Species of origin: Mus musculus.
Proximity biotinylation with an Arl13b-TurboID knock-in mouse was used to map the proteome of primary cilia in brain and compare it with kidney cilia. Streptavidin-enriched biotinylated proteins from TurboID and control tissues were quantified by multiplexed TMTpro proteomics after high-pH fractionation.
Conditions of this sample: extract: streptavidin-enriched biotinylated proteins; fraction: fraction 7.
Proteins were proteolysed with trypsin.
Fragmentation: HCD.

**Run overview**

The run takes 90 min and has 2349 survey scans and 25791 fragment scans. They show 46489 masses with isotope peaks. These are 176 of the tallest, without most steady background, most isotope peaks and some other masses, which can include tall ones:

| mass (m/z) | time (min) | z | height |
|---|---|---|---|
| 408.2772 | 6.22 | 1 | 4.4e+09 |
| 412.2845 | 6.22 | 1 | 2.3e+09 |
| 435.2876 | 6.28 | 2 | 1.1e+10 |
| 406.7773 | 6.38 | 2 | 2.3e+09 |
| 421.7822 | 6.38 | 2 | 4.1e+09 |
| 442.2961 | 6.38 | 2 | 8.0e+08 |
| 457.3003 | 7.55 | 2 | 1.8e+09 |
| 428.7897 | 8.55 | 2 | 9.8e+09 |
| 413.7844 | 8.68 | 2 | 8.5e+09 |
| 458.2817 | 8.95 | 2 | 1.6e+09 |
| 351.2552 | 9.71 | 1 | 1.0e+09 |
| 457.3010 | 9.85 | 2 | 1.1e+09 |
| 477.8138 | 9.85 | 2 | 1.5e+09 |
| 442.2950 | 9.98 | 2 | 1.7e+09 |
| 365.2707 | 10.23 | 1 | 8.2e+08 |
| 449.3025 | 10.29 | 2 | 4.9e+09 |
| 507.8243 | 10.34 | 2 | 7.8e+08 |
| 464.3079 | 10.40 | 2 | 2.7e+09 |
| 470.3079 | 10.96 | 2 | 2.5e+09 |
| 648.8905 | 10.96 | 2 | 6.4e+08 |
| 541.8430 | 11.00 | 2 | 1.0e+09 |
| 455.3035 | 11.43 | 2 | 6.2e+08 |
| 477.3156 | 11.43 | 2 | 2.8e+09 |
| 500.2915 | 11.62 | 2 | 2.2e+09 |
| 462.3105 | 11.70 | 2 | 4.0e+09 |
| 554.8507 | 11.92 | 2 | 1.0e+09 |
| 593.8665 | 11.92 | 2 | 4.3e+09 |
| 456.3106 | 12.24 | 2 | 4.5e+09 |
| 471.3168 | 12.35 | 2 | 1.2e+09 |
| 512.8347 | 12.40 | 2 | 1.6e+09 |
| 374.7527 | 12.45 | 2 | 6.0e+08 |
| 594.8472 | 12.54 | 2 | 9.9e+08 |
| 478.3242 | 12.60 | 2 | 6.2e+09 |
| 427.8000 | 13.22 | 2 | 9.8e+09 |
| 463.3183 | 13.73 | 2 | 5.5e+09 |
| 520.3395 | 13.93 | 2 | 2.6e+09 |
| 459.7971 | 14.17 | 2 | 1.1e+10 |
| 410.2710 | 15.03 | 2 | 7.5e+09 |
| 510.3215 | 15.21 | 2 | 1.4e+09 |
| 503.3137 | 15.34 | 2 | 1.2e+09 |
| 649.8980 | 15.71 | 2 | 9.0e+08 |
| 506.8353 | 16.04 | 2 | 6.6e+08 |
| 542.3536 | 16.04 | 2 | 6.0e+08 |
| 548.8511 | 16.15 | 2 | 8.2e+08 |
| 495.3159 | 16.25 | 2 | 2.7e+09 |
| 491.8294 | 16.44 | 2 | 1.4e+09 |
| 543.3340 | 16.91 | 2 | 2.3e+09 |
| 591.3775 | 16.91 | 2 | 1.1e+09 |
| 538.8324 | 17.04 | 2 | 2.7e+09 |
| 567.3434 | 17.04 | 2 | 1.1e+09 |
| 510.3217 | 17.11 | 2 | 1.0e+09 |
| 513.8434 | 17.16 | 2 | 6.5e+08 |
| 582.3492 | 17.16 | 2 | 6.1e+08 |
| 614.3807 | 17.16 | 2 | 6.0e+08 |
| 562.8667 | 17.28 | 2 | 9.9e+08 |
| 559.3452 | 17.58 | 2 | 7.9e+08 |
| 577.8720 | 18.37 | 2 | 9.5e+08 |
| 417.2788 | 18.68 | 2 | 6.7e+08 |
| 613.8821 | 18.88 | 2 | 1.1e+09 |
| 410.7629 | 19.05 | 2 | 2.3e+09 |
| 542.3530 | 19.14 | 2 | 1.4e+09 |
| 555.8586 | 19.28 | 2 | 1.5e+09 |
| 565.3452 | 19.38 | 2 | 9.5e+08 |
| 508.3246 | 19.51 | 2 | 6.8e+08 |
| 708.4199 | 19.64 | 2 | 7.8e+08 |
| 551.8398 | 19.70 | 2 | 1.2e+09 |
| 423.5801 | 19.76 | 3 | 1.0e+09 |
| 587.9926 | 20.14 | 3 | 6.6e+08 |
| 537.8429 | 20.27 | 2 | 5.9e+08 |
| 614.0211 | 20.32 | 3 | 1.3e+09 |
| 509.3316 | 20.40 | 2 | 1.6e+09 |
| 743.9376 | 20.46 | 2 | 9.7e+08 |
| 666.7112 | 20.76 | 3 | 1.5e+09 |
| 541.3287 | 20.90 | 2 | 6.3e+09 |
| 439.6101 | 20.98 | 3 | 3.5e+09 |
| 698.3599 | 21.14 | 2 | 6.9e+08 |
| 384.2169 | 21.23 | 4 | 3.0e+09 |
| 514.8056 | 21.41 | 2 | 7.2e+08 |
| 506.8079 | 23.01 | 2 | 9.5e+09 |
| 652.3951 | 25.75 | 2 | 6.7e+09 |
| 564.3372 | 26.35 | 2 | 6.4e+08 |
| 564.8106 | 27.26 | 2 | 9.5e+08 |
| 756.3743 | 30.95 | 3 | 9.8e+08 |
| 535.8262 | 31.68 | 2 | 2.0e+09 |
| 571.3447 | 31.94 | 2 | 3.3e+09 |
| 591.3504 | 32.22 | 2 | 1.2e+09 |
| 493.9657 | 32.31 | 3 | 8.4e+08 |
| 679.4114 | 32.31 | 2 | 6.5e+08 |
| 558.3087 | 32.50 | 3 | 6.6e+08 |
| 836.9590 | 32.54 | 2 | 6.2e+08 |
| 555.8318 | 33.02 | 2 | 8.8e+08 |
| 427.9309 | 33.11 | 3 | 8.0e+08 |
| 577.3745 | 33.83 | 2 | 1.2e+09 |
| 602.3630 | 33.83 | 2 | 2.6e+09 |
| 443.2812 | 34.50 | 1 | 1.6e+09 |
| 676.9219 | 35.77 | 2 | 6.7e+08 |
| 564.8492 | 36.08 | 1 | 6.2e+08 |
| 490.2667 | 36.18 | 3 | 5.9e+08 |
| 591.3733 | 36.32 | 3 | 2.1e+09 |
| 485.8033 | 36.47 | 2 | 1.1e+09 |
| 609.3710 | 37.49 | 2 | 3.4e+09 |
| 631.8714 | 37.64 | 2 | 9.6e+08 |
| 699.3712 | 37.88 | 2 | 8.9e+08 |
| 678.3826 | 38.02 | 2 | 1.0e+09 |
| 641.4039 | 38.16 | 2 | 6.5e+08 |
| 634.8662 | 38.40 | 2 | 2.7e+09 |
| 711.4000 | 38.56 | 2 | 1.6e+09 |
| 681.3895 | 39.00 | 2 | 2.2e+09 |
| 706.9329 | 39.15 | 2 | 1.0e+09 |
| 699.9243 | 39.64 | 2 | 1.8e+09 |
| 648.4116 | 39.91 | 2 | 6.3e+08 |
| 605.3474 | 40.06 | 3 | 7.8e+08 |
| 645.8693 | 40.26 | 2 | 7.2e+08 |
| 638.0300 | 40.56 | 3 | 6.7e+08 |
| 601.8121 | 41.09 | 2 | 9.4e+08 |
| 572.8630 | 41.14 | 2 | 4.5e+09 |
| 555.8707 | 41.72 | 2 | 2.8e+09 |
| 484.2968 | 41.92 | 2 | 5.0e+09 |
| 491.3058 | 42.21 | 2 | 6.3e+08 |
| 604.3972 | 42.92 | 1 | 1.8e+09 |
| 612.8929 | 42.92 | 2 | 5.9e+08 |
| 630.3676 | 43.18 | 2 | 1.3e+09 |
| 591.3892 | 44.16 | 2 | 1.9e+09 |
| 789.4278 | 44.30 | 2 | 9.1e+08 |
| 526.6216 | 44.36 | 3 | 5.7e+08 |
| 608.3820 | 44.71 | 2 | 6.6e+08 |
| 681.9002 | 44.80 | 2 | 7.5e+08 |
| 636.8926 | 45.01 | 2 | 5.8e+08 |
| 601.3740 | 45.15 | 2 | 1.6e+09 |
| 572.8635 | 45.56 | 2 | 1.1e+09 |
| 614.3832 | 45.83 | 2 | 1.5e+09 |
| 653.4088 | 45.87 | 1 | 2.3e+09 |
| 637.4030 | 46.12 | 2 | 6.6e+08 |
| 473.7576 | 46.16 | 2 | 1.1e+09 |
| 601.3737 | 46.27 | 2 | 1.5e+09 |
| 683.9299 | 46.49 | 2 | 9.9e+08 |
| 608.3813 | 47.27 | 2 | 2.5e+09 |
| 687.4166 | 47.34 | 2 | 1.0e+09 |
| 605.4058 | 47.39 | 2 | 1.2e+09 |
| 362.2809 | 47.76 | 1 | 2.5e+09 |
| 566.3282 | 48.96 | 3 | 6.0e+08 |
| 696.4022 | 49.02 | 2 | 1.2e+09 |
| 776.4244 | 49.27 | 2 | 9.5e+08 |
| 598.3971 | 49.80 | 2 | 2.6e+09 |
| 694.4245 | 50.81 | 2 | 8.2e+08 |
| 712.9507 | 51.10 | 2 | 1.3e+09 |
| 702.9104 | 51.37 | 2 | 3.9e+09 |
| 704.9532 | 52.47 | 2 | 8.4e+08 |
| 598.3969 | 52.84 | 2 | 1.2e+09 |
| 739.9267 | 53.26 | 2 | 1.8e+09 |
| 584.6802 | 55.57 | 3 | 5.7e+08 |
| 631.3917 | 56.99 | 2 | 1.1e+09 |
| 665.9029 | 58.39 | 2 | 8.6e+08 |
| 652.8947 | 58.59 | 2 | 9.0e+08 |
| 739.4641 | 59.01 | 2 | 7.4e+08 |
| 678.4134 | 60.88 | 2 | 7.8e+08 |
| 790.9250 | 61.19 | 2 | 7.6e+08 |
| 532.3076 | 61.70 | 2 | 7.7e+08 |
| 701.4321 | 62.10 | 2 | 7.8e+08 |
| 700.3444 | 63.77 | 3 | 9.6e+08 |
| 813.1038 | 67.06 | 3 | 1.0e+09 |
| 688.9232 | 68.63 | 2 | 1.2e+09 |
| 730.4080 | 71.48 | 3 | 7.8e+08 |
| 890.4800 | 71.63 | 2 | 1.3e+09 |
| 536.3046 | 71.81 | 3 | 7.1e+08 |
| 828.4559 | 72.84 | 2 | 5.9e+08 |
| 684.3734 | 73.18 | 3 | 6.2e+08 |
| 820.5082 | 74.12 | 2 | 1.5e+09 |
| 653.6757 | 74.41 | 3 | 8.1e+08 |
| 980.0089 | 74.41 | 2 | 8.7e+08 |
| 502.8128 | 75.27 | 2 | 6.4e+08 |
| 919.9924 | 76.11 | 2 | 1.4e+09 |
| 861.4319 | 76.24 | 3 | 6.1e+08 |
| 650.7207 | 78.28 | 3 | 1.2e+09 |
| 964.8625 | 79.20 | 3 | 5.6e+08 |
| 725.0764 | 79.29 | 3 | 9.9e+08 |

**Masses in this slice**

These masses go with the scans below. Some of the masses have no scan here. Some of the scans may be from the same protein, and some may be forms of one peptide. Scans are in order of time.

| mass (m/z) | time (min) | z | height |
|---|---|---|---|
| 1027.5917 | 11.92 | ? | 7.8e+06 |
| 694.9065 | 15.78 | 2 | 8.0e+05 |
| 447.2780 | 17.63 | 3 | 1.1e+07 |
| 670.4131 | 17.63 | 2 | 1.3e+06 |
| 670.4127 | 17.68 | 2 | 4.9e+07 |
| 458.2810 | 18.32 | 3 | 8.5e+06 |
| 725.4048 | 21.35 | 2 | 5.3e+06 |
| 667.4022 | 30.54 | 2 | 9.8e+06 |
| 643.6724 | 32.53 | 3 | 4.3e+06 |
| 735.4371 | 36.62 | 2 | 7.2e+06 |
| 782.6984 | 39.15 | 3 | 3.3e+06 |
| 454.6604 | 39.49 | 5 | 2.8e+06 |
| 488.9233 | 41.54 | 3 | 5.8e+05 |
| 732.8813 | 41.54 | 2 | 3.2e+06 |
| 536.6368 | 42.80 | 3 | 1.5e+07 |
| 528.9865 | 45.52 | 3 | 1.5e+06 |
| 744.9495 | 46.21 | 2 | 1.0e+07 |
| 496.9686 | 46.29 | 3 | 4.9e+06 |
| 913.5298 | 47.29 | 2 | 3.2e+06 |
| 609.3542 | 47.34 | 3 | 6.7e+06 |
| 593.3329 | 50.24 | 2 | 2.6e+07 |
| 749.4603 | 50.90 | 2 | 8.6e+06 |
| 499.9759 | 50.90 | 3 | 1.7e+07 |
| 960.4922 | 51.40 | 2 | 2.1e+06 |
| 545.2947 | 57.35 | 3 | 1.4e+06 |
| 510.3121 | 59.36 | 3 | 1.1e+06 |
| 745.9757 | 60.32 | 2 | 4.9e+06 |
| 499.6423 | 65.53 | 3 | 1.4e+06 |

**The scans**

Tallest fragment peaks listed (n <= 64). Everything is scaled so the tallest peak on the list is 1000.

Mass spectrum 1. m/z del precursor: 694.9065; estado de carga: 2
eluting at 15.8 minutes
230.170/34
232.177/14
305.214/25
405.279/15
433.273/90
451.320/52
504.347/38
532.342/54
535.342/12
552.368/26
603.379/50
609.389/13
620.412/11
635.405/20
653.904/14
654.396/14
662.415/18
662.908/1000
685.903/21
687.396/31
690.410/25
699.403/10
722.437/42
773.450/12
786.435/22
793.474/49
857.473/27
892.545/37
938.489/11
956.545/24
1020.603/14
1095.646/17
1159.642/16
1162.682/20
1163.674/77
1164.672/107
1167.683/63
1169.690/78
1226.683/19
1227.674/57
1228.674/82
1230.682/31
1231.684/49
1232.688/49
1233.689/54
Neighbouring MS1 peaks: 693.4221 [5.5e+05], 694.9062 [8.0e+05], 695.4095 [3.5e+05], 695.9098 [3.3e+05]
Interpretation: (+304.21)-QVASM(+15.99)TK(+304.21)
Reliability: 99%
Protein: Fatty acid-binding protein, heart (Fabp3, P11404)
Marked peaks:
whole tag: 305.214
a1: 405.279
b1: 433.273
y1: 451.320
a2: 504.347
b2: 532.342
y2-NH3: 535.342
y2: 552.368
b3: 603.379
y3-CH4SO: 635.405
a4: 662.415
precursor-CH4SO++: 662.908
precursor-H2O++: 685.903
b4: 690.410
y3: 699.403
y4-CH4SO: 722.437
b5-CH4SO: 773.450
y4: 786.435
y5-CH4SO: 793.474
y5: 857.473
y6-CH4SO: 892.545
b6: 938.489
y6: 956.545

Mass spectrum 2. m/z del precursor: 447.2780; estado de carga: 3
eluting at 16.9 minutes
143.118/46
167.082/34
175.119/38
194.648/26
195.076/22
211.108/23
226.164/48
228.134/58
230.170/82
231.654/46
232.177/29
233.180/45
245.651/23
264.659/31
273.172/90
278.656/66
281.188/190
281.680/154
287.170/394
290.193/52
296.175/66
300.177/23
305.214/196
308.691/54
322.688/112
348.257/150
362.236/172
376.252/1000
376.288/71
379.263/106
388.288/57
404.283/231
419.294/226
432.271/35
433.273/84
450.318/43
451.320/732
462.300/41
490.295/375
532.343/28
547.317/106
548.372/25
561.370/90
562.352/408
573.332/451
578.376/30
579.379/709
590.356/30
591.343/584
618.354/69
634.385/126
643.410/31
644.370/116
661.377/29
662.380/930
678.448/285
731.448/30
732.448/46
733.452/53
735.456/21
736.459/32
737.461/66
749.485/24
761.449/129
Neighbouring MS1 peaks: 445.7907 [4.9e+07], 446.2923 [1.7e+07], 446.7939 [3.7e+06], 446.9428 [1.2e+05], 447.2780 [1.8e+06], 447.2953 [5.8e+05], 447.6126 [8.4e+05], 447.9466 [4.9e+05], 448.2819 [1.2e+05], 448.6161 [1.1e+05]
Interpretation: (+304.21)-GQTAVQK(+304.21)
Reliability: 99%
Protein: Carbonyl reductase [NADPH] 1 (Cbr1, P48758)
Marked peaks:
y1++: 226.164
internal VQ: 228.134
y2-NH3++: 281.680
y2++: 290.193
whole tag: 305.214
b1: 362.236
y1: 451.320
a2: 462.300
b2: 490.295
y2-H2O: 561.370
y2-NH3: 562.352
b3-H2O: 573.332
y2: 579.379
b3: 591.343
a4: 634.385
b4-H2O: 644.370
b4: 662.380
y3: 678.448
a5: 733.452
y4: 749.485
b5: 761.449

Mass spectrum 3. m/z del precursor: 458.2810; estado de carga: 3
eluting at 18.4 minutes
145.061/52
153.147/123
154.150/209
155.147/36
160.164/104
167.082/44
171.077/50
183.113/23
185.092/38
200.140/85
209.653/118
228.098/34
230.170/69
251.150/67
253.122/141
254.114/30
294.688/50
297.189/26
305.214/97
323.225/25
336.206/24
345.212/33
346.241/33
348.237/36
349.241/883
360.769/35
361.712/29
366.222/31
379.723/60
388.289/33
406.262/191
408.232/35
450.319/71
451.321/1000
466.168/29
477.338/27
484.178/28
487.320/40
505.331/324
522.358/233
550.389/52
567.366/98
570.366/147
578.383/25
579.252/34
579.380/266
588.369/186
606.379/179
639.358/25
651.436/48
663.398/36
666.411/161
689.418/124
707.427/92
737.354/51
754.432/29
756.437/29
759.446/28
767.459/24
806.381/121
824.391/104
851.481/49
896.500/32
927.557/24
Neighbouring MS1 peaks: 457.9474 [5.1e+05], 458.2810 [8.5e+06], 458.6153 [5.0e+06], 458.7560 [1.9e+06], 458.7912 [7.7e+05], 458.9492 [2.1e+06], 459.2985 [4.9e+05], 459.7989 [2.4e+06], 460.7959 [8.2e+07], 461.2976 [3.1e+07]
Interpretation: (+304.21)-TVTTSGAK(+304.21)
Reliability: 99%
Protein: Arf-GAP with GTPase, ANK repeat and PH domain-containing protein 2 (Agap2, Q3UHD9)
Marked peaks:
internal SG: 145.061
whole tag: 305.214
b1: 406.262
y1: 451.321
a2: 477.338
b2-H2O: 487.320
b2: 505.331
y2: 522.358
a3: 578.383
y3: 579.380
b3-H2O: 588.369
b3: 606.379
y4: 666.411
b4-H2O: 689.418
b4: 707.427
y5: 767.459
b6: 851.481

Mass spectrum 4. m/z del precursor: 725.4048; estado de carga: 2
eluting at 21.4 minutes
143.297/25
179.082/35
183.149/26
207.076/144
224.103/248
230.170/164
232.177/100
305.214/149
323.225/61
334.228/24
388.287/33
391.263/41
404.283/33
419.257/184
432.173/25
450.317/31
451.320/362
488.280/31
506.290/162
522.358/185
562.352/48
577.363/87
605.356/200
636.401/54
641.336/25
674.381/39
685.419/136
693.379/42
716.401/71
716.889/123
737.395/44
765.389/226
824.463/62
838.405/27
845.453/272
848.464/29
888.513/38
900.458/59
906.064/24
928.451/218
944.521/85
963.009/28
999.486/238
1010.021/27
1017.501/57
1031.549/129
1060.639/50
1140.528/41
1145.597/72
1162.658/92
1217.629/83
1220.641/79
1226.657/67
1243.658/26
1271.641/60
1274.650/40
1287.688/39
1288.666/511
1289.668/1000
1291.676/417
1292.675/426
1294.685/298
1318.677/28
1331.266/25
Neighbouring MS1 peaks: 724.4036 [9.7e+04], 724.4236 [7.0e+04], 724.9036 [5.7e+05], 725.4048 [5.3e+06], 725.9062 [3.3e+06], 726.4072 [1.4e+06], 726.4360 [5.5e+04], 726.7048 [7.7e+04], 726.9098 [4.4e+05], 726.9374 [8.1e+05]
Interpretation: (+304.21)-NSVC(+57.02)YAK(+304.21)
Reliability: 99%
Protein: Bifunctional purine biosynthesis protein ATIC (Atic, Q9CWJ9)
Marked peaks:
whole tag: 305.214
a1: 391.263
b1: 419.257
y1: 451.320
b2-H2O: 488.280
b2: 506.290
y2: 522.358
a3: 577.363
b3: 605.356
y3: 685.419
precursor-H2O++: 716.401
precursor-NH3++: 716.889
a4: 737.395
b4: 765.389
y4: 845.453
a5: 900.458
b5: 928.451
y5: 944.521
b6: 999.486
y6: 1031.549

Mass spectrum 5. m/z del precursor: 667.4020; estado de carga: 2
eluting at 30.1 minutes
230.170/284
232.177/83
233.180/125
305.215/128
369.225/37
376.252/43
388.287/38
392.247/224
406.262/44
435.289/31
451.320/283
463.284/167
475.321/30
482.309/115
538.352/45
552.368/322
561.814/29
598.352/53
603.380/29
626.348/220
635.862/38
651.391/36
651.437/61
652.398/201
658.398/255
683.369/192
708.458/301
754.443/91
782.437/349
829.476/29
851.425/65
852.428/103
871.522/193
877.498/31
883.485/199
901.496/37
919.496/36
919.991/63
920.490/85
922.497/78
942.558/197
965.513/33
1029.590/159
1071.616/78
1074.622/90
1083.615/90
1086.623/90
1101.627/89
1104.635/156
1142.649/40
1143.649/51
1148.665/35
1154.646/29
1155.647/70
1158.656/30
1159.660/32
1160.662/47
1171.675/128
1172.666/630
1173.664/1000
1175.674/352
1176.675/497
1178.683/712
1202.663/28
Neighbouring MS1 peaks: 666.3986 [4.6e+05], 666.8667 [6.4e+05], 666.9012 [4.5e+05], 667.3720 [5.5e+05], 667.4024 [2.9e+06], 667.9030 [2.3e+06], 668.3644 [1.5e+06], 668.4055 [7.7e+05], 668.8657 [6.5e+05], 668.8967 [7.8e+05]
Interpretation: (+304.21)-SAYGVTK(+304.21)
Reliability: 99%
Protein: Carbonyl reductase [NADPH] 1 (Cbr1, P48758)
Marked peaks:
whole tag: 305.215
b1: 392.247
a2: 435.289
y1: 451.320
b2: 463.284
y2: 552.368
a3: 598.352
b3: 626.348
y3: 651.437
precursor-H2O++: 658.398
b4: 683.369
y4: 708.458
a5: 754.443
b5: 782.437
y5: 871.522
b6: 883.485
y6: 942.558

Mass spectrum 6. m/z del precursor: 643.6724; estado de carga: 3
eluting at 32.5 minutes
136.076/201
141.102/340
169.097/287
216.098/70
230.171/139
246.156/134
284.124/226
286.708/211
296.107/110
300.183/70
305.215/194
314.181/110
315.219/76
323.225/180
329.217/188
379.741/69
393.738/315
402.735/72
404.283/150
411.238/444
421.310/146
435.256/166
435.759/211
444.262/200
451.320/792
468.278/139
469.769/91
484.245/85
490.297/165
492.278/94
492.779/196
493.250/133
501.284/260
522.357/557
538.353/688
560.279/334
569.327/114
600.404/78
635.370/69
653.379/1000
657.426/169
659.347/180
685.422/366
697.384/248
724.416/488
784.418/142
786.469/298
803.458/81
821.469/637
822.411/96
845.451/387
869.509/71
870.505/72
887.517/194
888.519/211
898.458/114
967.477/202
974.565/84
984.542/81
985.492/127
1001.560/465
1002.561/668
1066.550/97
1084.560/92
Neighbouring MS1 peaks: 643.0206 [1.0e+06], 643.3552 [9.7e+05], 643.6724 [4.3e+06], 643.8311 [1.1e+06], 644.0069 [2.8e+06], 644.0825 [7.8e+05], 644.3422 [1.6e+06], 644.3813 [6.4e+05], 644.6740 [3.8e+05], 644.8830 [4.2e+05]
Against scan 4, the neutral mass is about 479.20 Da heavier. Shared peaks include scan 4's y1, y2, y3 and y4. Shifted by that mass: that scan's b1 to 898.458 (b5 here), b2 to 985.492 (b6 here), b3 to 1084.560 (b7 here).
Interpretation: (+304.21)-YTQSNSVC(+57.02)YAK(+304.21)
Reliability: 99%
Protein: Bifunctional purine biosynthesis protein ATIC (Atic, Q9CWJ9)
Marked peaks:
Y immonium: 136.076
whole tag: 305.215
y1: 451.320
b1: 468.278
y2: 522.357
b2: 569.327
y3: 685.422
b3: 697.384
b4: 784.418
y4: 845.451
b5: 898.458
b6-H2O: 967.477
b6: 985.492
b7-H2O: 1066.550
b7: 1084.560

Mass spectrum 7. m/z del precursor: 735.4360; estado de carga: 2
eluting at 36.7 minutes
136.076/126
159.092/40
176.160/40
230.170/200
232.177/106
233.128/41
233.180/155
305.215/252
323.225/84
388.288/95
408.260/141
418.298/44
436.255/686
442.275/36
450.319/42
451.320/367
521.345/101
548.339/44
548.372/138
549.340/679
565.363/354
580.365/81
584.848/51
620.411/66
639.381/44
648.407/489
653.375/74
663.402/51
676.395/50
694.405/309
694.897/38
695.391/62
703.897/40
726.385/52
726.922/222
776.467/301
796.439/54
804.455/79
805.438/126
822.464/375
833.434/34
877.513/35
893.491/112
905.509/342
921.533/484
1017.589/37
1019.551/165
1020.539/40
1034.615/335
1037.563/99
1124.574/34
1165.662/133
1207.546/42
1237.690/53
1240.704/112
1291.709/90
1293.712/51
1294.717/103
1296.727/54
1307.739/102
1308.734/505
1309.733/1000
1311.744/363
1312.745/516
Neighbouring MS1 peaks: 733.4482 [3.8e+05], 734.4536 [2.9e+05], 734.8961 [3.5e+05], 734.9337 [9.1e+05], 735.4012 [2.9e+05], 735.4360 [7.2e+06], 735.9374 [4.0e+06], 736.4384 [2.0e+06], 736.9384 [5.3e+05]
Interpretation: (+304.21)-MIVQENK(+304.21)
Reliability: 99%
Protein: Armadillo repeat-containing protein 6 (Armc6, Q8BNU0)
Marked peaks:
whole tag: 305.215
a1: 408.260
b1: 436.255
y1: 451.320
a2: 521.345
y2-NH3: 548.339
b2: 549.340
y2: 565.363
a3: 620.411
b3: 648.407
y3-H2O: 676.395
y3: 694.405
precursor-NH3++: 726.922
b4: 776.467
y4-H2O: 804.455
y4-NH3: 805.438
y4: 822.464
a5: 877.513
b5: 905.509
y5: 921.533
y6-NH3: 1017.589
b6: 1019.551
y6: 1034.615

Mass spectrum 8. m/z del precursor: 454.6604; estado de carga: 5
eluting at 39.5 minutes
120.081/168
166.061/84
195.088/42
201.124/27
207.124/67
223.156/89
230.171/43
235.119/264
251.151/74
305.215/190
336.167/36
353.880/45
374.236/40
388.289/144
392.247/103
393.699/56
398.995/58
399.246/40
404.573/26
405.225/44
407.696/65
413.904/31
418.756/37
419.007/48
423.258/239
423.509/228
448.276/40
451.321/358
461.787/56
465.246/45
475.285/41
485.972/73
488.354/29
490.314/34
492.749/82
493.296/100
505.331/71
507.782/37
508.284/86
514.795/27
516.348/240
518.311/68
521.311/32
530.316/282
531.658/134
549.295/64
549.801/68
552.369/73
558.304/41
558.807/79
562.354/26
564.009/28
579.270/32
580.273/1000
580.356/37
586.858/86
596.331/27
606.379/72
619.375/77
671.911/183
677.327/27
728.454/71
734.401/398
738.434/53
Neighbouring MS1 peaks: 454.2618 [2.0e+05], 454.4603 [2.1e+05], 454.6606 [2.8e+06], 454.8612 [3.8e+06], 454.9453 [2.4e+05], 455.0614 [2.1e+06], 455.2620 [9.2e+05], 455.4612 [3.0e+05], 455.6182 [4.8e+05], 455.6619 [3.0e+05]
Interpretation: (+304.21)-C(+57.02)DPHIGLLHR(+28.03)GTEK(+304.21)
Reliability: 90%
Protein: NADH dehydrogenase [ubiquinone] iron-sulfur protein 2, mitochondrial (Ndufs2, Q91WD5)
Marked peaks:
internal PH-CO: 207.124
internal HI-CO: 223.156
internal PH: 235.119
internal HI: 251.151
whole tag: 305.215
y6+++: 353.880
internal PHIG: 405.225
b4++: 407.696
y9+++: 448.276
y1: 451.321
y5++: 461.787
b1: 465.246
y10+++: 485.972
b6++: 492.749
internal PHIGL: 518.311
y6-H2O++: 521.311
y6++: 530.316
y11+++: 531.658
b7++: 549.295
b7++ isotope: 549.801
y2-H2O: 562.354
y12+++: 564.009
b2: 580.273
y7++: 586.858
y9++: 671.911
b3: 677.327
y10++: 728.454
y4: 738.434

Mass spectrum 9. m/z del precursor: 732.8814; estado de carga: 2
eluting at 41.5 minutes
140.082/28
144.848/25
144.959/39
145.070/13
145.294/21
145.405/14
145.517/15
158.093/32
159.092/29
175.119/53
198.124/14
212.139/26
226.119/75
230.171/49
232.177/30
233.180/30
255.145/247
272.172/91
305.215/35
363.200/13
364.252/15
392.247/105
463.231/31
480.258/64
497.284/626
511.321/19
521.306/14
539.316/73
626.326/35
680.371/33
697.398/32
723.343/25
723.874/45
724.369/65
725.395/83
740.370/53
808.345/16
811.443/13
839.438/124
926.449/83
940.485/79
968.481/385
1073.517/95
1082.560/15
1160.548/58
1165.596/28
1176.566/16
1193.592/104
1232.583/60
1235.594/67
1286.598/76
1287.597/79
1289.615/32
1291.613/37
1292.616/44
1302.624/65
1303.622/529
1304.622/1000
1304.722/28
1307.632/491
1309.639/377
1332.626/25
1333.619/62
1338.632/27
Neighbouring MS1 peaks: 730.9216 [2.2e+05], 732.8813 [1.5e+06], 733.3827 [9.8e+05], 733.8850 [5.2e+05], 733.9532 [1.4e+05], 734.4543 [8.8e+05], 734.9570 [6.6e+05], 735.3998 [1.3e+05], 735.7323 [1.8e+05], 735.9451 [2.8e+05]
Interpretation: (+304.21)-SFWNEPQPR
Reliability: 99%
Protein: Protein NipSnap homolog 1 (Nipsnap1, O55125)
Marked peaks:
y1-NH3: 158.093
W immonium: 159.092
y1: 175.119
internal PQ-CO: 198.124
internal PQ: 226.119
y2-NH3: 255.145
y2: 272.172
whole tag: 305.215
a1: 364.252
b1: 392.247
y4-NH3: 480.258
y4: 497.284
a2: 511.321
b2-H2O: 521.306
b2: 539.316
y5: 626.326
a3: 697.398
y6-NH3: 723.343
precursor-H2O++: 723.874
precursor-NH3++: 724.369
b3: 725.395
y6: 740.370
a4: 811.443
b4: 839.438
y7: 926.449
a5: 940.485
b5: 968.481
y8: 1073.517
a7: 1165.596
b7-NH3: 1176.566
b7: 1193.592

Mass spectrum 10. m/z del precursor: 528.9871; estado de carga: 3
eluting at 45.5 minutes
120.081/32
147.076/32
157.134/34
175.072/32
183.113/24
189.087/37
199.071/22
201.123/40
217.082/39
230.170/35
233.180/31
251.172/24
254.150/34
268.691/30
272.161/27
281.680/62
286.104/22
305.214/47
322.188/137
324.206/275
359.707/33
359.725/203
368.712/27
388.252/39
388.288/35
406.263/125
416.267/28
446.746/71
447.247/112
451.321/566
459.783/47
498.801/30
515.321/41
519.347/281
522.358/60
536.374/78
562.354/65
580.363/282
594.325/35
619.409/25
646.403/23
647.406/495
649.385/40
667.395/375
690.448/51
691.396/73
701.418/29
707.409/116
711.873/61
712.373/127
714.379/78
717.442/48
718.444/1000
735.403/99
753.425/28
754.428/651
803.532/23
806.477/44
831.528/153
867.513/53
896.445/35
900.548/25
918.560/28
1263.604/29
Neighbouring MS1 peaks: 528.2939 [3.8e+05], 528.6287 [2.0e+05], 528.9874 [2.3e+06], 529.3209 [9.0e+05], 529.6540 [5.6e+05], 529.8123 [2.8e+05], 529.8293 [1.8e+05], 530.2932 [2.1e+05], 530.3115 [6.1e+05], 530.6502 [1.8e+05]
Interpretation: (+304.21)-TLQALSSEK(+304.21)
Reliability: 99%
Protein: Serine/threonine-protein kinase DCLK2 (Dclk2, Q6PGN3)
Marked peaks:
internal SS-CO: 147.076
internal SS: 175.072
internal LS-H2O: 183.113
internal SE-CO: 189.087
internal SE-H2O: 199.071
internal LS: 201.123
internal SE: 217.082
internal ALS-H2O: 254.150
internal ALS: 272.161
y2-H2O++: 281.680
whole tag: 305.214
y4-H2O++: 368.712
b1: 406.263
y1: 451.321
b2: 519.347
y2-H2O: 562.354
y2: 580.363
a3: 619.409
b3: 647.406
y3-H2O: 649.385
y3: 667.395
a4: 690.448
b4-NH3: 701.418
b4: 718.444
y4: 754.428
a5: 803.532
b5: 831.528
y5: 867.513
b6-H2O: 900.548
b6: 918.560

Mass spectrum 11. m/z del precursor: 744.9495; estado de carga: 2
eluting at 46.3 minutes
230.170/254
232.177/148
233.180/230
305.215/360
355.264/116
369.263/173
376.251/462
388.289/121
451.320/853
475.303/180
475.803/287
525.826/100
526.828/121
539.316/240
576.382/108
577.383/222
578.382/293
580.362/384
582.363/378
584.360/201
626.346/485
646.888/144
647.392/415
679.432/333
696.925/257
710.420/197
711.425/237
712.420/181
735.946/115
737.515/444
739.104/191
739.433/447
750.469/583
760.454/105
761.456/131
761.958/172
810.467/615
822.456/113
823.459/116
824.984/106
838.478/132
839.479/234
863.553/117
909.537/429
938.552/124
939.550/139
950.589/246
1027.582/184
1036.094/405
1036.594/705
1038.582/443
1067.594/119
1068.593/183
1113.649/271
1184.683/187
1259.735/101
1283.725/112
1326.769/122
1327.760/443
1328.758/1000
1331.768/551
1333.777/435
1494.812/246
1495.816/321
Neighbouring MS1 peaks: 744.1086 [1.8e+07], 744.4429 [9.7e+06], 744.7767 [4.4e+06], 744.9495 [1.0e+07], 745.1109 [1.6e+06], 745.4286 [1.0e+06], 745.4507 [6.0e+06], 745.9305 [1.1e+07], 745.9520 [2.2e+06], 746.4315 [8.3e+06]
Interpretation: (+304.21)-AYSIAVEK(+304.21)
Reliability: 99%
Protein: NADH dehydrogenase [ubiquinone] iron-sulfur protein 2, mitochondrial (Ndufs2, Q91WD5)
Marked peaks:
whole tag: 305.215
b1: 376.251
y1: 451.320
b2: 539.316
y2: 580.362
b3: 626.346
y3: 679.432
precursor-H2O++: 735.946
b4: 739.433
y4: 750.469
b5: 810.467
y5: 863.553
b6: 909.537
y6: 950.589
b7: 1038.582
y7: 1113.649

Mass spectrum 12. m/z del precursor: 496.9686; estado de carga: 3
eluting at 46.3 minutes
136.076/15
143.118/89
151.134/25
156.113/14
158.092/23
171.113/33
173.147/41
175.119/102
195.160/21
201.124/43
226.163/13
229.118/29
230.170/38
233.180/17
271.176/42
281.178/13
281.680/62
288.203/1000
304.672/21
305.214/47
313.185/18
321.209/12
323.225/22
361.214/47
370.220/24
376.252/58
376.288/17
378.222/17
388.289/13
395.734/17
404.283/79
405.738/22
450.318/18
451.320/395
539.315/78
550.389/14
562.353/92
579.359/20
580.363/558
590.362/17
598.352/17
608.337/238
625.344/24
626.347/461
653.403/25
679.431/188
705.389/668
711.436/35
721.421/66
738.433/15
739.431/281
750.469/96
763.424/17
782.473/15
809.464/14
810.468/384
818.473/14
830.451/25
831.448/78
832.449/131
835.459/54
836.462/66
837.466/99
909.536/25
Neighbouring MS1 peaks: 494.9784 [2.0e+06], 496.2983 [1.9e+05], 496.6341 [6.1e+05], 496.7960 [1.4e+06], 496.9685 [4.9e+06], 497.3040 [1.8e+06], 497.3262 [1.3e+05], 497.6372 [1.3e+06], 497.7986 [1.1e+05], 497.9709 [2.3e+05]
Same neutral mass as scan 11, at another charge and at about the same time. Recurring here: scan 11's b3, b4, b5, b6, y1, y2, y3 and y4.
Interpretation: (+304.21)-AYSIAVEK(+304.21)
Reliability: 99%
Protein: NADH dehydrogenase [ubiquinone] iron-sulfur protein 2, mitochondrial (Ndufs2, Q91WD5)
Marked peaks:
Y immonium: 136.076
internal AV-CO: 143.118
internal AV: 171.113
internal SI: 201.124
y1++: 226.163
internal VE: 229.118
y2-H2O++: 281.680
whole tag: 305.214
b1: 376.252
y1: 451.320
b2: 539.315
y2-H2O: 562.353
y2: 580.363
a3: 598.352
b3-H2O: 608.337
b3: 626.347
y3: 679.431
a4: 711.436
b4-H2O: 721.421
b4: 739.431
y4: 750.469
a5: 782.473
b5: 810.468
b6: 909.536

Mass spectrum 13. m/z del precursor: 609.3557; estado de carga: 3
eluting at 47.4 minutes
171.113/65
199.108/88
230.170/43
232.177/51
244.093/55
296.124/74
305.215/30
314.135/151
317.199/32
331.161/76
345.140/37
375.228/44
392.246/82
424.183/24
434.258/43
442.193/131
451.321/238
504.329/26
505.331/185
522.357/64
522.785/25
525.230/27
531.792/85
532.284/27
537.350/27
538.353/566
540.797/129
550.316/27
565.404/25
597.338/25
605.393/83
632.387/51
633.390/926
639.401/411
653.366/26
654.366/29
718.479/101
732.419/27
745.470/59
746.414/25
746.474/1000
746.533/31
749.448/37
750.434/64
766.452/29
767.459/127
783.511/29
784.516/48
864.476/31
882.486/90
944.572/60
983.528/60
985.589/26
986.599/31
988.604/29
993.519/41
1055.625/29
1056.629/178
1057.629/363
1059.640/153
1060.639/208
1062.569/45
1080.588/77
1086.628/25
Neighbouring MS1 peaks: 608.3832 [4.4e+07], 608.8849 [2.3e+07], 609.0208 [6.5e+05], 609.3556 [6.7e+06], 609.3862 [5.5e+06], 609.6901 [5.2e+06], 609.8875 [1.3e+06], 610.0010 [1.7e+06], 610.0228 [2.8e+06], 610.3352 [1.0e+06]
Interpretation: (+304.21)-SLQLPTDQTSK(+304.21)
Reliability: 99%
Protein: Arf-GAP with GTPase, ANK repeat and PH domain-containing protein 2 (Agap2, Q3UHD9)
Marked peaks:
internal PT-CO: 171.113
internal PT: 199.108
internal DQ: 244.093
internal PTD-H2O: 296.124
whole tag: 305.215
internal PTD: 314.135
internal TDQ: 345.140
y4-H2O++: 375.228
b1: 392.246
internal PTDQ: 442.193
y1: 451.321
b2: 505.331
y7-H2O++: 531.792
y7-NH3++: 532.284
y2: 538.353
y7++: 540.797
y8++: 597.338
a3: 605.393
b3: 633.390
y3: 639.401
a4: 718.479
b4: 746.474
y4-H2O: 749.448
y4-NH3: 750.434
y4: 767.459
y5-H2O: 864.476
y5: 882.486
b6: 944.572
y6: 983.528
y7-H2O: 1062.569
y7: 1080.588

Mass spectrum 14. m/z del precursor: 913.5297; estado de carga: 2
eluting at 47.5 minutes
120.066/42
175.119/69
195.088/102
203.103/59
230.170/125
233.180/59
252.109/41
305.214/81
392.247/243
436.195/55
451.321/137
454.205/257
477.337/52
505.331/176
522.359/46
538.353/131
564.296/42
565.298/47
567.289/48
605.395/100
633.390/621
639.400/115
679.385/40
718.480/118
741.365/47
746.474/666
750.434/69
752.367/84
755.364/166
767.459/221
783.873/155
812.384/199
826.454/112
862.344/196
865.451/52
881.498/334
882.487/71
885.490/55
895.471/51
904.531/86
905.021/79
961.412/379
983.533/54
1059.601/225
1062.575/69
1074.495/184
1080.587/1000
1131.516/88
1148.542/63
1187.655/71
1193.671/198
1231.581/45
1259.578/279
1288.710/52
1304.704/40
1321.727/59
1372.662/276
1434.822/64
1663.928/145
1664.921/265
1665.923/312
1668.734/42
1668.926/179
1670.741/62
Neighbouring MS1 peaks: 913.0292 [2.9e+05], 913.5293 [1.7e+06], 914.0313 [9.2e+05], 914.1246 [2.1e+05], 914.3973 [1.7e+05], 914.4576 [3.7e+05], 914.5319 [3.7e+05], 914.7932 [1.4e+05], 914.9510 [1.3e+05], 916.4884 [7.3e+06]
Same neutral mass as scan 13, in a different charge state and at about the same time. The peaks in common include that scan's b4, y1, y2, y3, y4, y5, y6 and y7.
Interpretation: (+304.21)-SLQLPTDQTSK(+304.21)
Reliability: 99%
Protein: Arf-GAP with GTPase, ANK repeat and PH domain-containing protein 2 (Agap2, Q3UHD9)
Marked peaks:
whole tag: 305.214
b1: 392.247
y1: 451.321
a2: 477.337
b2: 505.331
y2: 538.353
a3: 605.395
b3: 633.390
y3: 639.400
a4: 718.480
b4: 746.474
y4-NH3: 750.434
y4: 767.459
y5: 882.487
precursor-H2O++: 904.531
precursor-NH3++: 905.021
y6: 983.533
b7: 1059.601
y7-H2O: 1062.575
y7: 1080.587
b8: 1187.655
y8: 1193.671
b9: 1288.710
y9-NH3: 1304.704
y9: 1321.727
y10: 1434.822

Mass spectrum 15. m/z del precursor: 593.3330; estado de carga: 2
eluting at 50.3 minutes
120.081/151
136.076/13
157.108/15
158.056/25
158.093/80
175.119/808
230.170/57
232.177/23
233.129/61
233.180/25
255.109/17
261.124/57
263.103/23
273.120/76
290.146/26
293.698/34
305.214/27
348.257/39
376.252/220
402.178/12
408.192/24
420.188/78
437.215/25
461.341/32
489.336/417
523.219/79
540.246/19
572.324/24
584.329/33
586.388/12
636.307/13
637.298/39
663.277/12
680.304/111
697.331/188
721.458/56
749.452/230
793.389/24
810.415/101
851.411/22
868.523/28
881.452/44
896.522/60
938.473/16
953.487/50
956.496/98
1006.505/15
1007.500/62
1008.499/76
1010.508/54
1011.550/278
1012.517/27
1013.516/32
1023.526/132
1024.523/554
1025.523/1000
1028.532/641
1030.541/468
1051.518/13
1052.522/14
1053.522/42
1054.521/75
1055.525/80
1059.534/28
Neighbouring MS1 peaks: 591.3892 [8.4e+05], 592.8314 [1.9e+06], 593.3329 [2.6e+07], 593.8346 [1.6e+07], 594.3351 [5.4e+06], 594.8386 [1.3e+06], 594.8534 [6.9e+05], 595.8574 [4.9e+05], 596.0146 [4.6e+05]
Interpretation: (+304.21)-ALPYFDR
Reliability: 99%
Protein: NADH dehydrogenase [ubiquinone] iron-sulfur protein 2, mitochondrial (Ndufs2, Q91WD5)
Marked peaks:
F immonium: 120.081
Y immonium: 136.076
y1-H2O: 157.108
y1-NH3: 158.093
y1: 175.119
internal PY-CO: 233.129
internal PY: 261.124
internal FD: 263.103
y2-NH3: 273.120
y2: 290.146
whole tag: 305.214
a1: 348.257
b1: 376.252
internal PYF: 408.192
y3-NH3: 420.188
y3: 437.215
a2: 461.341
b2: 489.336
internal PYFD: 523.219
precursor-H2O++: 584.329
b3: 586.388
y5-NH3: 680.304
y5: 697.331
a4: 721.458
b4: 749.452
y6-NH3: 793.389
y6: 810.415
a5: 868.523
b5: 896.522
b6: 1011.550

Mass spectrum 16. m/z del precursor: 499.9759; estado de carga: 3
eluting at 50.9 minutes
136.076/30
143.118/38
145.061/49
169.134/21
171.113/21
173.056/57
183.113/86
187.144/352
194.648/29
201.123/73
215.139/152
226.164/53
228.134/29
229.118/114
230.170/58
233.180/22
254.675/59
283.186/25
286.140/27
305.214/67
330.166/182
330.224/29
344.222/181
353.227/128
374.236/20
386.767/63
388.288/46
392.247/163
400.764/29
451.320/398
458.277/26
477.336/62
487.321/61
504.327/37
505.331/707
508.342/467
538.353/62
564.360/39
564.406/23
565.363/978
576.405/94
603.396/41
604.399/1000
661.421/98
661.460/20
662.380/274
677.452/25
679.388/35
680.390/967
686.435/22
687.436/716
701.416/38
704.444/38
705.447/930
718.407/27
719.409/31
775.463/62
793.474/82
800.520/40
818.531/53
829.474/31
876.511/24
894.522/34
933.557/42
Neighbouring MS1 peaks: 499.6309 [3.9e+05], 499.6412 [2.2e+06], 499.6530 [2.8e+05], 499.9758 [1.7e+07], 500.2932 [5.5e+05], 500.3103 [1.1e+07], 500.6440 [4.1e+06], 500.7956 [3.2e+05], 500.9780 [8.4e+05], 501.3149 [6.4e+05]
Interpretation: (+304.21)-SLVTLDGGK(+304.21)
Reliability: 99%
Protein: Fatty acid-binding protein, heart (Fabp3, P11404)
Marked peaks:
internal DG-CO: 145.061
internal DG: 173.056
internal VT-H2O: 183.113
internal TL-CO: 187.144
internal VT: 201.123
internal TL: 215.139
y1++: 226.164
internal LD: 229.118
y2++: 254.675
y3++: 283.186
internal LDG: 286.140
whole tag: 305.214
internal TLD: 330.166
b1: 392.247
y1: 451.320
a2: 477.336
b2-H2O: 487.321
b2: 505.331
y2: 508.342
y3: 565.363
a3: 576.405
b3: 604.399
y4-H2O: 662.380
a4: 677.452
y4: 680.390
b4-H2O: 687.436
b4: 705.447
y5-H2O: 775.463
y5: 793.474
b5-H2O: 800.520
b5: 818.531
y6-H2O: 876.511
y6: 894.522
b6: 933.557

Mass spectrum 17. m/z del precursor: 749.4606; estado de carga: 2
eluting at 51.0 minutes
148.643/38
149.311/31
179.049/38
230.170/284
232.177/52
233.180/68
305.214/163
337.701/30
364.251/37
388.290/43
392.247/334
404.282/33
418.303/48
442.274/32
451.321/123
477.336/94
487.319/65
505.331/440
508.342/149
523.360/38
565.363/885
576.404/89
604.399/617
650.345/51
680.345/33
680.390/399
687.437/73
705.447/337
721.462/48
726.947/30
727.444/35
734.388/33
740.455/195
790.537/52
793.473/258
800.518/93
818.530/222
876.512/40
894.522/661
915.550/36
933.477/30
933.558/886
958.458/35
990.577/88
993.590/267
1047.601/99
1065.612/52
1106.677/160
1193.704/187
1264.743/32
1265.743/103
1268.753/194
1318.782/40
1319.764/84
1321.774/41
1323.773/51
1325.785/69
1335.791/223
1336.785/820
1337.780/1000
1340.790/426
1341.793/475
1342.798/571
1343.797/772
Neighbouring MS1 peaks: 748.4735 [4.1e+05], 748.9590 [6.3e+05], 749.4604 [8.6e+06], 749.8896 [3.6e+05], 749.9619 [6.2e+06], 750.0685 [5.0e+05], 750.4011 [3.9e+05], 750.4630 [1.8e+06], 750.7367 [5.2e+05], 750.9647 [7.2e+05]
The same neutral mass as scan 16, at another charge and at about the same time. Shared peaks include scan 16's b5, b6, y1, y2, y3, y4, y5 and y6.
Interpretation: (+304.21)-SLVTLDGGK(+304.21)
Reliability: 99%
Protein: Fatty acid-binding protein, heart (Fabp3, P11404)
Marked peaks:
whole tag: 305.214
a1: 364.251
b1: 392.247
y1: 451.321
a2: 477.336
b2-H2O: 487.319
b2: 505.331
y2: 508.342
y3: 565.363
a3: 576.404
b3: 604.399
y4: 680.390
b4-H2O: 687.437
b4: 705.447
precursor-H2O++: 740.455
a5: 790.537
y5: 793.473
b5-H2O: 800.518
b5: 818.530
y6-H2O: 876.512
y6: 894.522
b6-H2O: 915.550
b6: 933.558
b7: 990.577
y7: 993.590
b8: 1047.601
y8: 1106.677

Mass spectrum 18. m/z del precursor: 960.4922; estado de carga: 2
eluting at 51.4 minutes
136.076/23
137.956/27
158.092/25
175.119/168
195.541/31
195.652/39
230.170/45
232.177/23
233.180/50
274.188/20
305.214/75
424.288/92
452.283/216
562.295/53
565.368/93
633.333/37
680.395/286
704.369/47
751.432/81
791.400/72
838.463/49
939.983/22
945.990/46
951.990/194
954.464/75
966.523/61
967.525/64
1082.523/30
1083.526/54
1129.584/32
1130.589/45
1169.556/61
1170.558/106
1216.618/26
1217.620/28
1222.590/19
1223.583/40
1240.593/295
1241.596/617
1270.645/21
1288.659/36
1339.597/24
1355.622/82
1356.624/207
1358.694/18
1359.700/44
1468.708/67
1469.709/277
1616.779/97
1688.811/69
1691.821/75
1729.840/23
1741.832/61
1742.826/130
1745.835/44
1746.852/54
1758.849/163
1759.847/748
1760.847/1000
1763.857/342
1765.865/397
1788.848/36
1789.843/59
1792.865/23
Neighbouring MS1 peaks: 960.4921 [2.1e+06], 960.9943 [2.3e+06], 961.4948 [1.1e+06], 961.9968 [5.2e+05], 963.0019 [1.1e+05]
Interpretation: (+304.21)-FLDASQYSAAGGSSVR
Reliability: 99%
Protein: Exocyst complex component 4 (Exoc4, O35382)
Marked peaks:
Y immonium: 136.076
y1-NH3: 158.092
y1: 175.119
y2: 274.188
whole tag: 305.214
a1: 424.288
b1: 452.283
y6: 562.295
b2: 565.368
y7: 633.333
b3: 680.395
y8: 704.369
b4: 751.432
y9: 791.400
b5: 838.463
y10: 954.464
b6: 966.523
b6 isotope: 967.525
y11: 1082.523
b7: 1129.584
b7 isotope: 1130.589
y12: 1169.556
b8: 1216.618
b8 isotope: 1217.620
y13-H2O: 1222.590
y13: 1240.593
y14: 1355.622
b10: 1358.694
y15: 1468.708

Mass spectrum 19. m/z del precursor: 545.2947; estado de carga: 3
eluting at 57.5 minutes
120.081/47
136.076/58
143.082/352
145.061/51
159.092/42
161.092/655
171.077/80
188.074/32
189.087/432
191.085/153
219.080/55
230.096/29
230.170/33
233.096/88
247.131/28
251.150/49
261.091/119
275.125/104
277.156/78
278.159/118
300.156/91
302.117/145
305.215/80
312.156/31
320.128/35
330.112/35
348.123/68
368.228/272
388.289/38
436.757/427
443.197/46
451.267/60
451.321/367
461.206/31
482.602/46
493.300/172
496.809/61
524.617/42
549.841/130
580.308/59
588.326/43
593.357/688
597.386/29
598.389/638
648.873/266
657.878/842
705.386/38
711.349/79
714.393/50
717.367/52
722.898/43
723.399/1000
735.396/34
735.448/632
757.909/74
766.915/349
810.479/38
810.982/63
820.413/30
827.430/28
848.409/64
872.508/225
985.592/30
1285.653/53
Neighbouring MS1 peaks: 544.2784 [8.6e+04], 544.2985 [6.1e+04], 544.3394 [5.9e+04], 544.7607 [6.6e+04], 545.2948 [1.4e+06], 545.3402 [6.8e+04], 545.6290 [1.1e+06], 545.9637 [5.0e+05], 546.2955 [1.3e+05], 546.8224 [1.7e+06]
Interpretation: TSMESLIHHFK(+304.21)
Reliability: 99%
Protein: NADH dehydrogenase [ubiquinone] iron-sulfur protein 2, mitochondrial (Ndufs2, Q91WD5)
Marked peaks:
F immonium: 120.081
a2: 161.092
b2-H2O: 171.077
b2: 189.087
internal SM-CO: 191.085
internal SM: 219.080
internal ME-CO: 233.096
internal HH-CO: 247.131
internal IH: 251.150
internal ME: 261.091
internal HH: 275.125
b3-H2O: 302.117
whole tag: 305.215
b3: 320.128
internal SME-H2O: 330.112
internal SME: 348.123
y3++: 368.228
y4++: 436.757
internal SLIH: 451.267
y1: 451.321
internal MESL: 461.206
y9+++: 482.602
y5++: 493.300
y6++: 549.841
y7++: 593.357
y2: 598.389
y8-H2O++: 648.873
y8++: 657.878
y9-H2O++: 714.393
y9++: 723.399
y3: 735.448
y10-H2O++: 757.909
y10++: 766.915
y4: 872.508
y5: 985.592

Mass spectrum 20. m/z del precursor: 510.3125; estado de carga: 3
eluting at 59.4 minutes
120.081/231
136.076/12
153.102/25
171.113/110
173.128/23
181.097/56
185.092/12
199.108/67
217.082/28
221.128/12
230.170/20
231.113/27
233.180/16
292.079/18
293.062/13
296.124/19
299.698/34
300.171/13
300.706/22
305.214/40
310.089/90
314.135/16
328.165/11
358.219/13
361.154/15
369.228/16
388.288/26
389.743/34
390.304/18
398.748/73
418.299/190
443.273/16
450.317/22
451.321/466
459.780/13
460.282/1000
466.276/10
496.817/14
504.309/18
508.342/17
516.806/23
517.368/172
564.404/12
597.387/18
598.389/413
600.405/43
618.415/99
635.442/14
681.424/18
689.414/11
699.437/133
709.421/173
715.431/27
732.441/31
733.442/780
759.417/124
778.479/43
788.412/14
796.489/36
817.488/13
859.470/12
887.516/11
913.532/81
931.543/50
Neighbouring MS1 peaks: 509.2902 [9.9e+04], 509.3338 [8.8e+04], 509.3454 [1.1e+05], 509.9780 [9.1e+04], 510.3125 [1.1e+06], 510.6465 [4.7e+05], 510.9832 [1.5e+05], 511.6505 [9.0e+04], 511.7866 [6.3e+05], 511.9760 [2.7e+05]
Interpretation: (+304.21)-LVTDPTFK(+304.21)
Reliability: 99%
Protein: Presequence protease, mitochondrial (Pitrm1, Q8K411)
Marked peaks:
F immonium: 120.081
internal PT-CO: 171.113
internal PT-H2O: 181.097
internal PT: 199.108
internal TD: 217.082
internal TDP-H2O: 296.124
y2++: 299.698
whole tag: 305.214
internal TDP: 314.135
y4-H2O++: 389.743
a1: 390.304
y4++: 398.748
b1: 418.299
y1: 451.321
precursor-H2O+++: 504.309
b2: 517.368
y2: 598.389
b3-H2O: 600.405
b3: 618.415
y3-H2O: 681.424
y3: 699.437
b4-H2O: 715.431
b4: 733.442
y4-H2O: 778.479
y4: 796.489
b6-H2O: 913.532
b6: 931.543

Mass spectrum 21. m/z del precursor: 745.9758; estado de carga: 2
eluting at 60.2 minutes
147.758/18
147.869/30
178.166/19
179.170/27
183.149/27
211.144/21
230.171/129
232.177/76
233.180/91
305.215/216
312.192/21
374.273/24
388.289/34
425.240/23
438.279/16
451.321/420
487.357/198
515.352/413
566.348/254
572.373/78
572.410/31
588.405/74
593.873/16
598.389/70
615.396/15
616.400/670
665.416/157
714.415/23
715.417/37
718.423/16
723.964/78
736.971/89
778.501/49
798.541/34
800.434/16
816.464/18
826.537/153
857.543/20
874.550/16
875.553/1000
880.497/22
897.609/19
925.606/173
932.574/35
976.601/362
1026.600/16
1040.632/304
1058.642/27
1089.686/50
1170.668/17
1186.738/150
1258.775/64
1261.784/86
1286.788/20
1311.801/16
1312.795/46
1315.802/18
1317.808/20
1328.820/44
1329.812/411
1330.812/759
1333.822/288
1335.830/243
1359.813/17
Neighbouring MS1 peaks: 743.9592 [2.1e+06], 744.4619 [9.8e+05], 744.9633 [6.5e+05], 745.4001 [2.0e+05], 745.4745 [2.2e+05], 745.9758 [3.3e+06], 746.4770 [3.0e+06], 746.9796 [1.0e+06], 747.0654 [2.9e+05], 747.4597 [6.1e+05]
Interpretation: (+304.21)-PITPLVDK(+304.21)
Reliability: 99%
Protein: Damage-control phosphatase ARMT1 (Armt1, A6H630)
Marked peaks:
internal PL-CO: 183.149
internal PL: 211.144
whole tag: 305.215
internal ITP: 312.192
a1: 374.273
internal PLVD: 425.240
y5++: 438.279
y1: 451.321
a2: 487.357
b2: 515.352
y2: 566.348
a3: 588.405
b3-H2O: 598.389
b3: 616.400
y3: 665.416
precursor-H2O++: 736.971
y4: 778.501
a5: 798.541
b5: 826.537
y5-H2O: 857.543
y5: 875.553
a6: 897.609
b6: 925.606
y6: 976.601
b7: 1040.632
y7: 1089.686

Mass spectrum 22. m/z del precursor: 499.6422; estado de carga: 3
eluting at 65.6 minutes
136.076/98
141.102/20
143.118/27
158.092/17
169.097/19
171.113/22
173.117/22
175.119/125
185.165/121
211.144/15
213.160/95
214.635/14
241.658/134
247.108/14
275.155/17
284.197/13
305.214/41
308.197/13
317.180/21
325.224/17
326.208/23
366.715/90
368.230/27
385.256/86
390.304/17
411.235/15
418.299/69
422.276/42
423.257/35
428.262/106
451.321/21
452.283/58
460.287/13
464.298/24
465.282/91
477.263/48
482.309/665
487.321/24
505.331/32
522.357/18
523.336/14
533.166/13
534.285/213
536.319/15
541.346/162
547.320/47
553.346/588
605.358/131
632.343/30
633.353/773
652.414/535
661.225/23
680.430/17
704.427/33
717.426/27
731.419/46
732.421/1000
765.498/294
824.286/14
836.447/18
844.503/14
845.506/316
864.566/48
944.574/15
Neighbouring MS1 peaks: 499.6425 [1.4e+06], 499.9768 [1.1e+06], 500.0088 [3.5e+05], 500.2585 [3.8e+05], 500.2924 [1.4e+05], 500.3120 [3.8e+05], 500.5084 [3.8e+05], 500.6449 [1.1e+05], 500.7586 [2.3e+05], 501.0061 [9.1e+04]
Interpretation: (+304.21)-GDGVVLVAPPLR
Reliability: 99%
Protein: U6 snRNA-associated Sm-like protein LSm3 (Lsm3, P62311)
Marked peaks:
internal AP-CO: 141.102
internal VA-CO: 143.118
y1-NH3: 158.092
internal AP: 169.097
internal VA: 171.113
y1: 175.119
internal VL-CO: 185.165
internal PL: 211.144
internal VL: 213.160
y4++: 241.658
internal LVA: 284.197
whole tag: 305.214
internal PPL: 308.197
y3-NH3: 368.230
y3: 385.256
y4-H2O: 464.298
y4-NH3: 465.282
b2: 477.263
y4: 482.309
b3: 534.285
y5-NH3: 536.319
y5: 553.346
a4: 605.358
b4: 633.353
y6: 652.414
a5: 704.427
b5: 732.421
y7: 765.498
b6: 845.506
y8: 864.566
b7: 944.574

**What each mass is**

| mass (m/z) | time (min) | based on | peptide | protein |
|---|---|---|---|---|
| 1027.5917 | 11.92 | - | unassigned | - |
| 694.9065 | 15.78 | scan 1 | (+304.21)-QVASM(+15.99)TK(+304.21) | Fabp3 |
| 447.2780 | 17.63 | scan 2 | (+304.21)-GQTAVQK(+304.21) | Cbr1 |
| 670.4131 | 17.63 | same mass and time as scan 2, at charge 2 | (+304.21)-GQTAVQK(+304.21) | Cbr1 |
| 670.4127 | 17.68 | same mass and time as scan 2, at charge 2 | (+304.21)-GQTAVQK(+304.21) | Cbr1 |
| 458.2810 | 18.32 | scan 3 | (+304.21)-TVTTSGAK(+304.21) | Agap2 |
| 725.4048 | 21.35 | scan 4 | (+304.21)-NSVC(+57.02)YAK(+304.21) | Atic |
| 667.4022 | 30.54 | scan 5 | (+304.21)-SAYGVTK(+304.21) | Cbr1 |
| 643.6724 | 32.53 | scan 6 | (+304.21)-YTQSNSVC(+57.02)YAK(+304.21) | Atic |
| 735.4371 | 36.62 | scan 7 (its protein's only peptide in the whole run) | (+304.21)-MIVQENK(+304.21) | Armc6 (rests on one peptide) |
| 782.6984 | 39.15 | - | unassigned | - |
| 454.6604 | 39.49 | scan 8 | (+304.21)-C(+57.02)DPHIGLLHR(+28.03)GTEK(+304.21) | Ndufs2 |
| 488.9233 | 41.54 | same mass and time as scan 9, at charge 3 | (+304.21)-SFWNEPQPR | Nipsnap1 |
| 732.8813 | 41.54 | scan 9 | (+304.21)-SFWNEPQPR | Nipsnap1 |
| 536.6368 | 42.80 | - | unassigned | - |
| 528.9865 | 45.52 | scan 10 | (+304.21)-TLQALSSEK(+304.21) | Dclk2 |
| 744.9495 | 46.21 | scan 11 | (+304.21)-AYSIAVEK(+304.21) | Ndufs2 |
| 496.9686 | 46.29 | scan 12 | (+304.21)-AYSIAVEK(+304.21) | Ndufs2 |
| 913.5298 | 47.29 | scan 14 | (+304.21)-SLQLPTDQTSK(+304.21) | Agap2 |
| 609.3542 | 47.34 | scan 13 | (+304.21)-SLQLPTDQTSK(+304.21) | Agap2 |
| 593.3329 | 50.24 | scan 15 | (+304.21)-ALPYFDR | Ndufs2 |
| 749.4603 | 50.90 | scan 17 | (+304.21)-SLVTLDGGK(+304.21) | Fabp3 |
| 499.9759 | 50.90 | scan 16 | (+304.21)-SLVTLDGGK(+304.21) | Fabp3 |
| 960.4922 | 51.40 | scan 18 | (+304.21)-FLDASQYSAAGGSSVR | Exoc4 |
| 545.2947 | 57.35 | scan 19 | TSMESLIHHFK(+304.21) | Ndufs2 |
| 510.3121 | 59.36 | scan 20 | (+304.21)-LVTDPTFK(+304.21) | Pitrm1 |
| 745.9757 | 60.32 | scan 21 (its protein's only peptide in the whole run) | (+304.21)-PITPLVDK(+304.21) | Armt1 (rests on one peptide) |
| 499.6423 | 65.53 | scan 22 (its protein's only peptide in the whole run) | (+304.21)-GDGVVLVAPPLR | Lsm3 (rests on one peptide) |

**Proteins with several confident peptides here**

- Scans 1, 16 and 17: 2 peptides of Fatty acid-binding protein, heart (Fabp3, P11404). These scans cover residues 32-38 and 83-91 of its 133 residues.
- Scans 2 and 5: 2 peptides of Carbonyl reductase [NADPH] 1 (Cbr1, P48758). These scans cover residues 43-49 and 192-198 of its 277 residues.
- Scans 3, 13 and 14: 2 peptides of Arf-GAP with GTPase, ANK repeat and PH domain-containing protein 2 (Agap2, Q3UHD9). These scans cover residues 192-199 and 778-788 of its 1186 residues.
- Scans 4 and 6: 2 peptides of Bifunctional purine biosynthesis protein ATIC (Atic, Q9CWJ9). These scans cover residues 427-437 of its 592 residues.
- Scans 8, 11, 12, 15 and 19: 4 peptides of NADH dehydrogenase [ubiquinone] iron-sulfur protein 2, mitochondrial (Ndufs2, Q91WD5). These scans cover residues 109-122, 132-138, 150-157 and 373-383 of its 463 residues.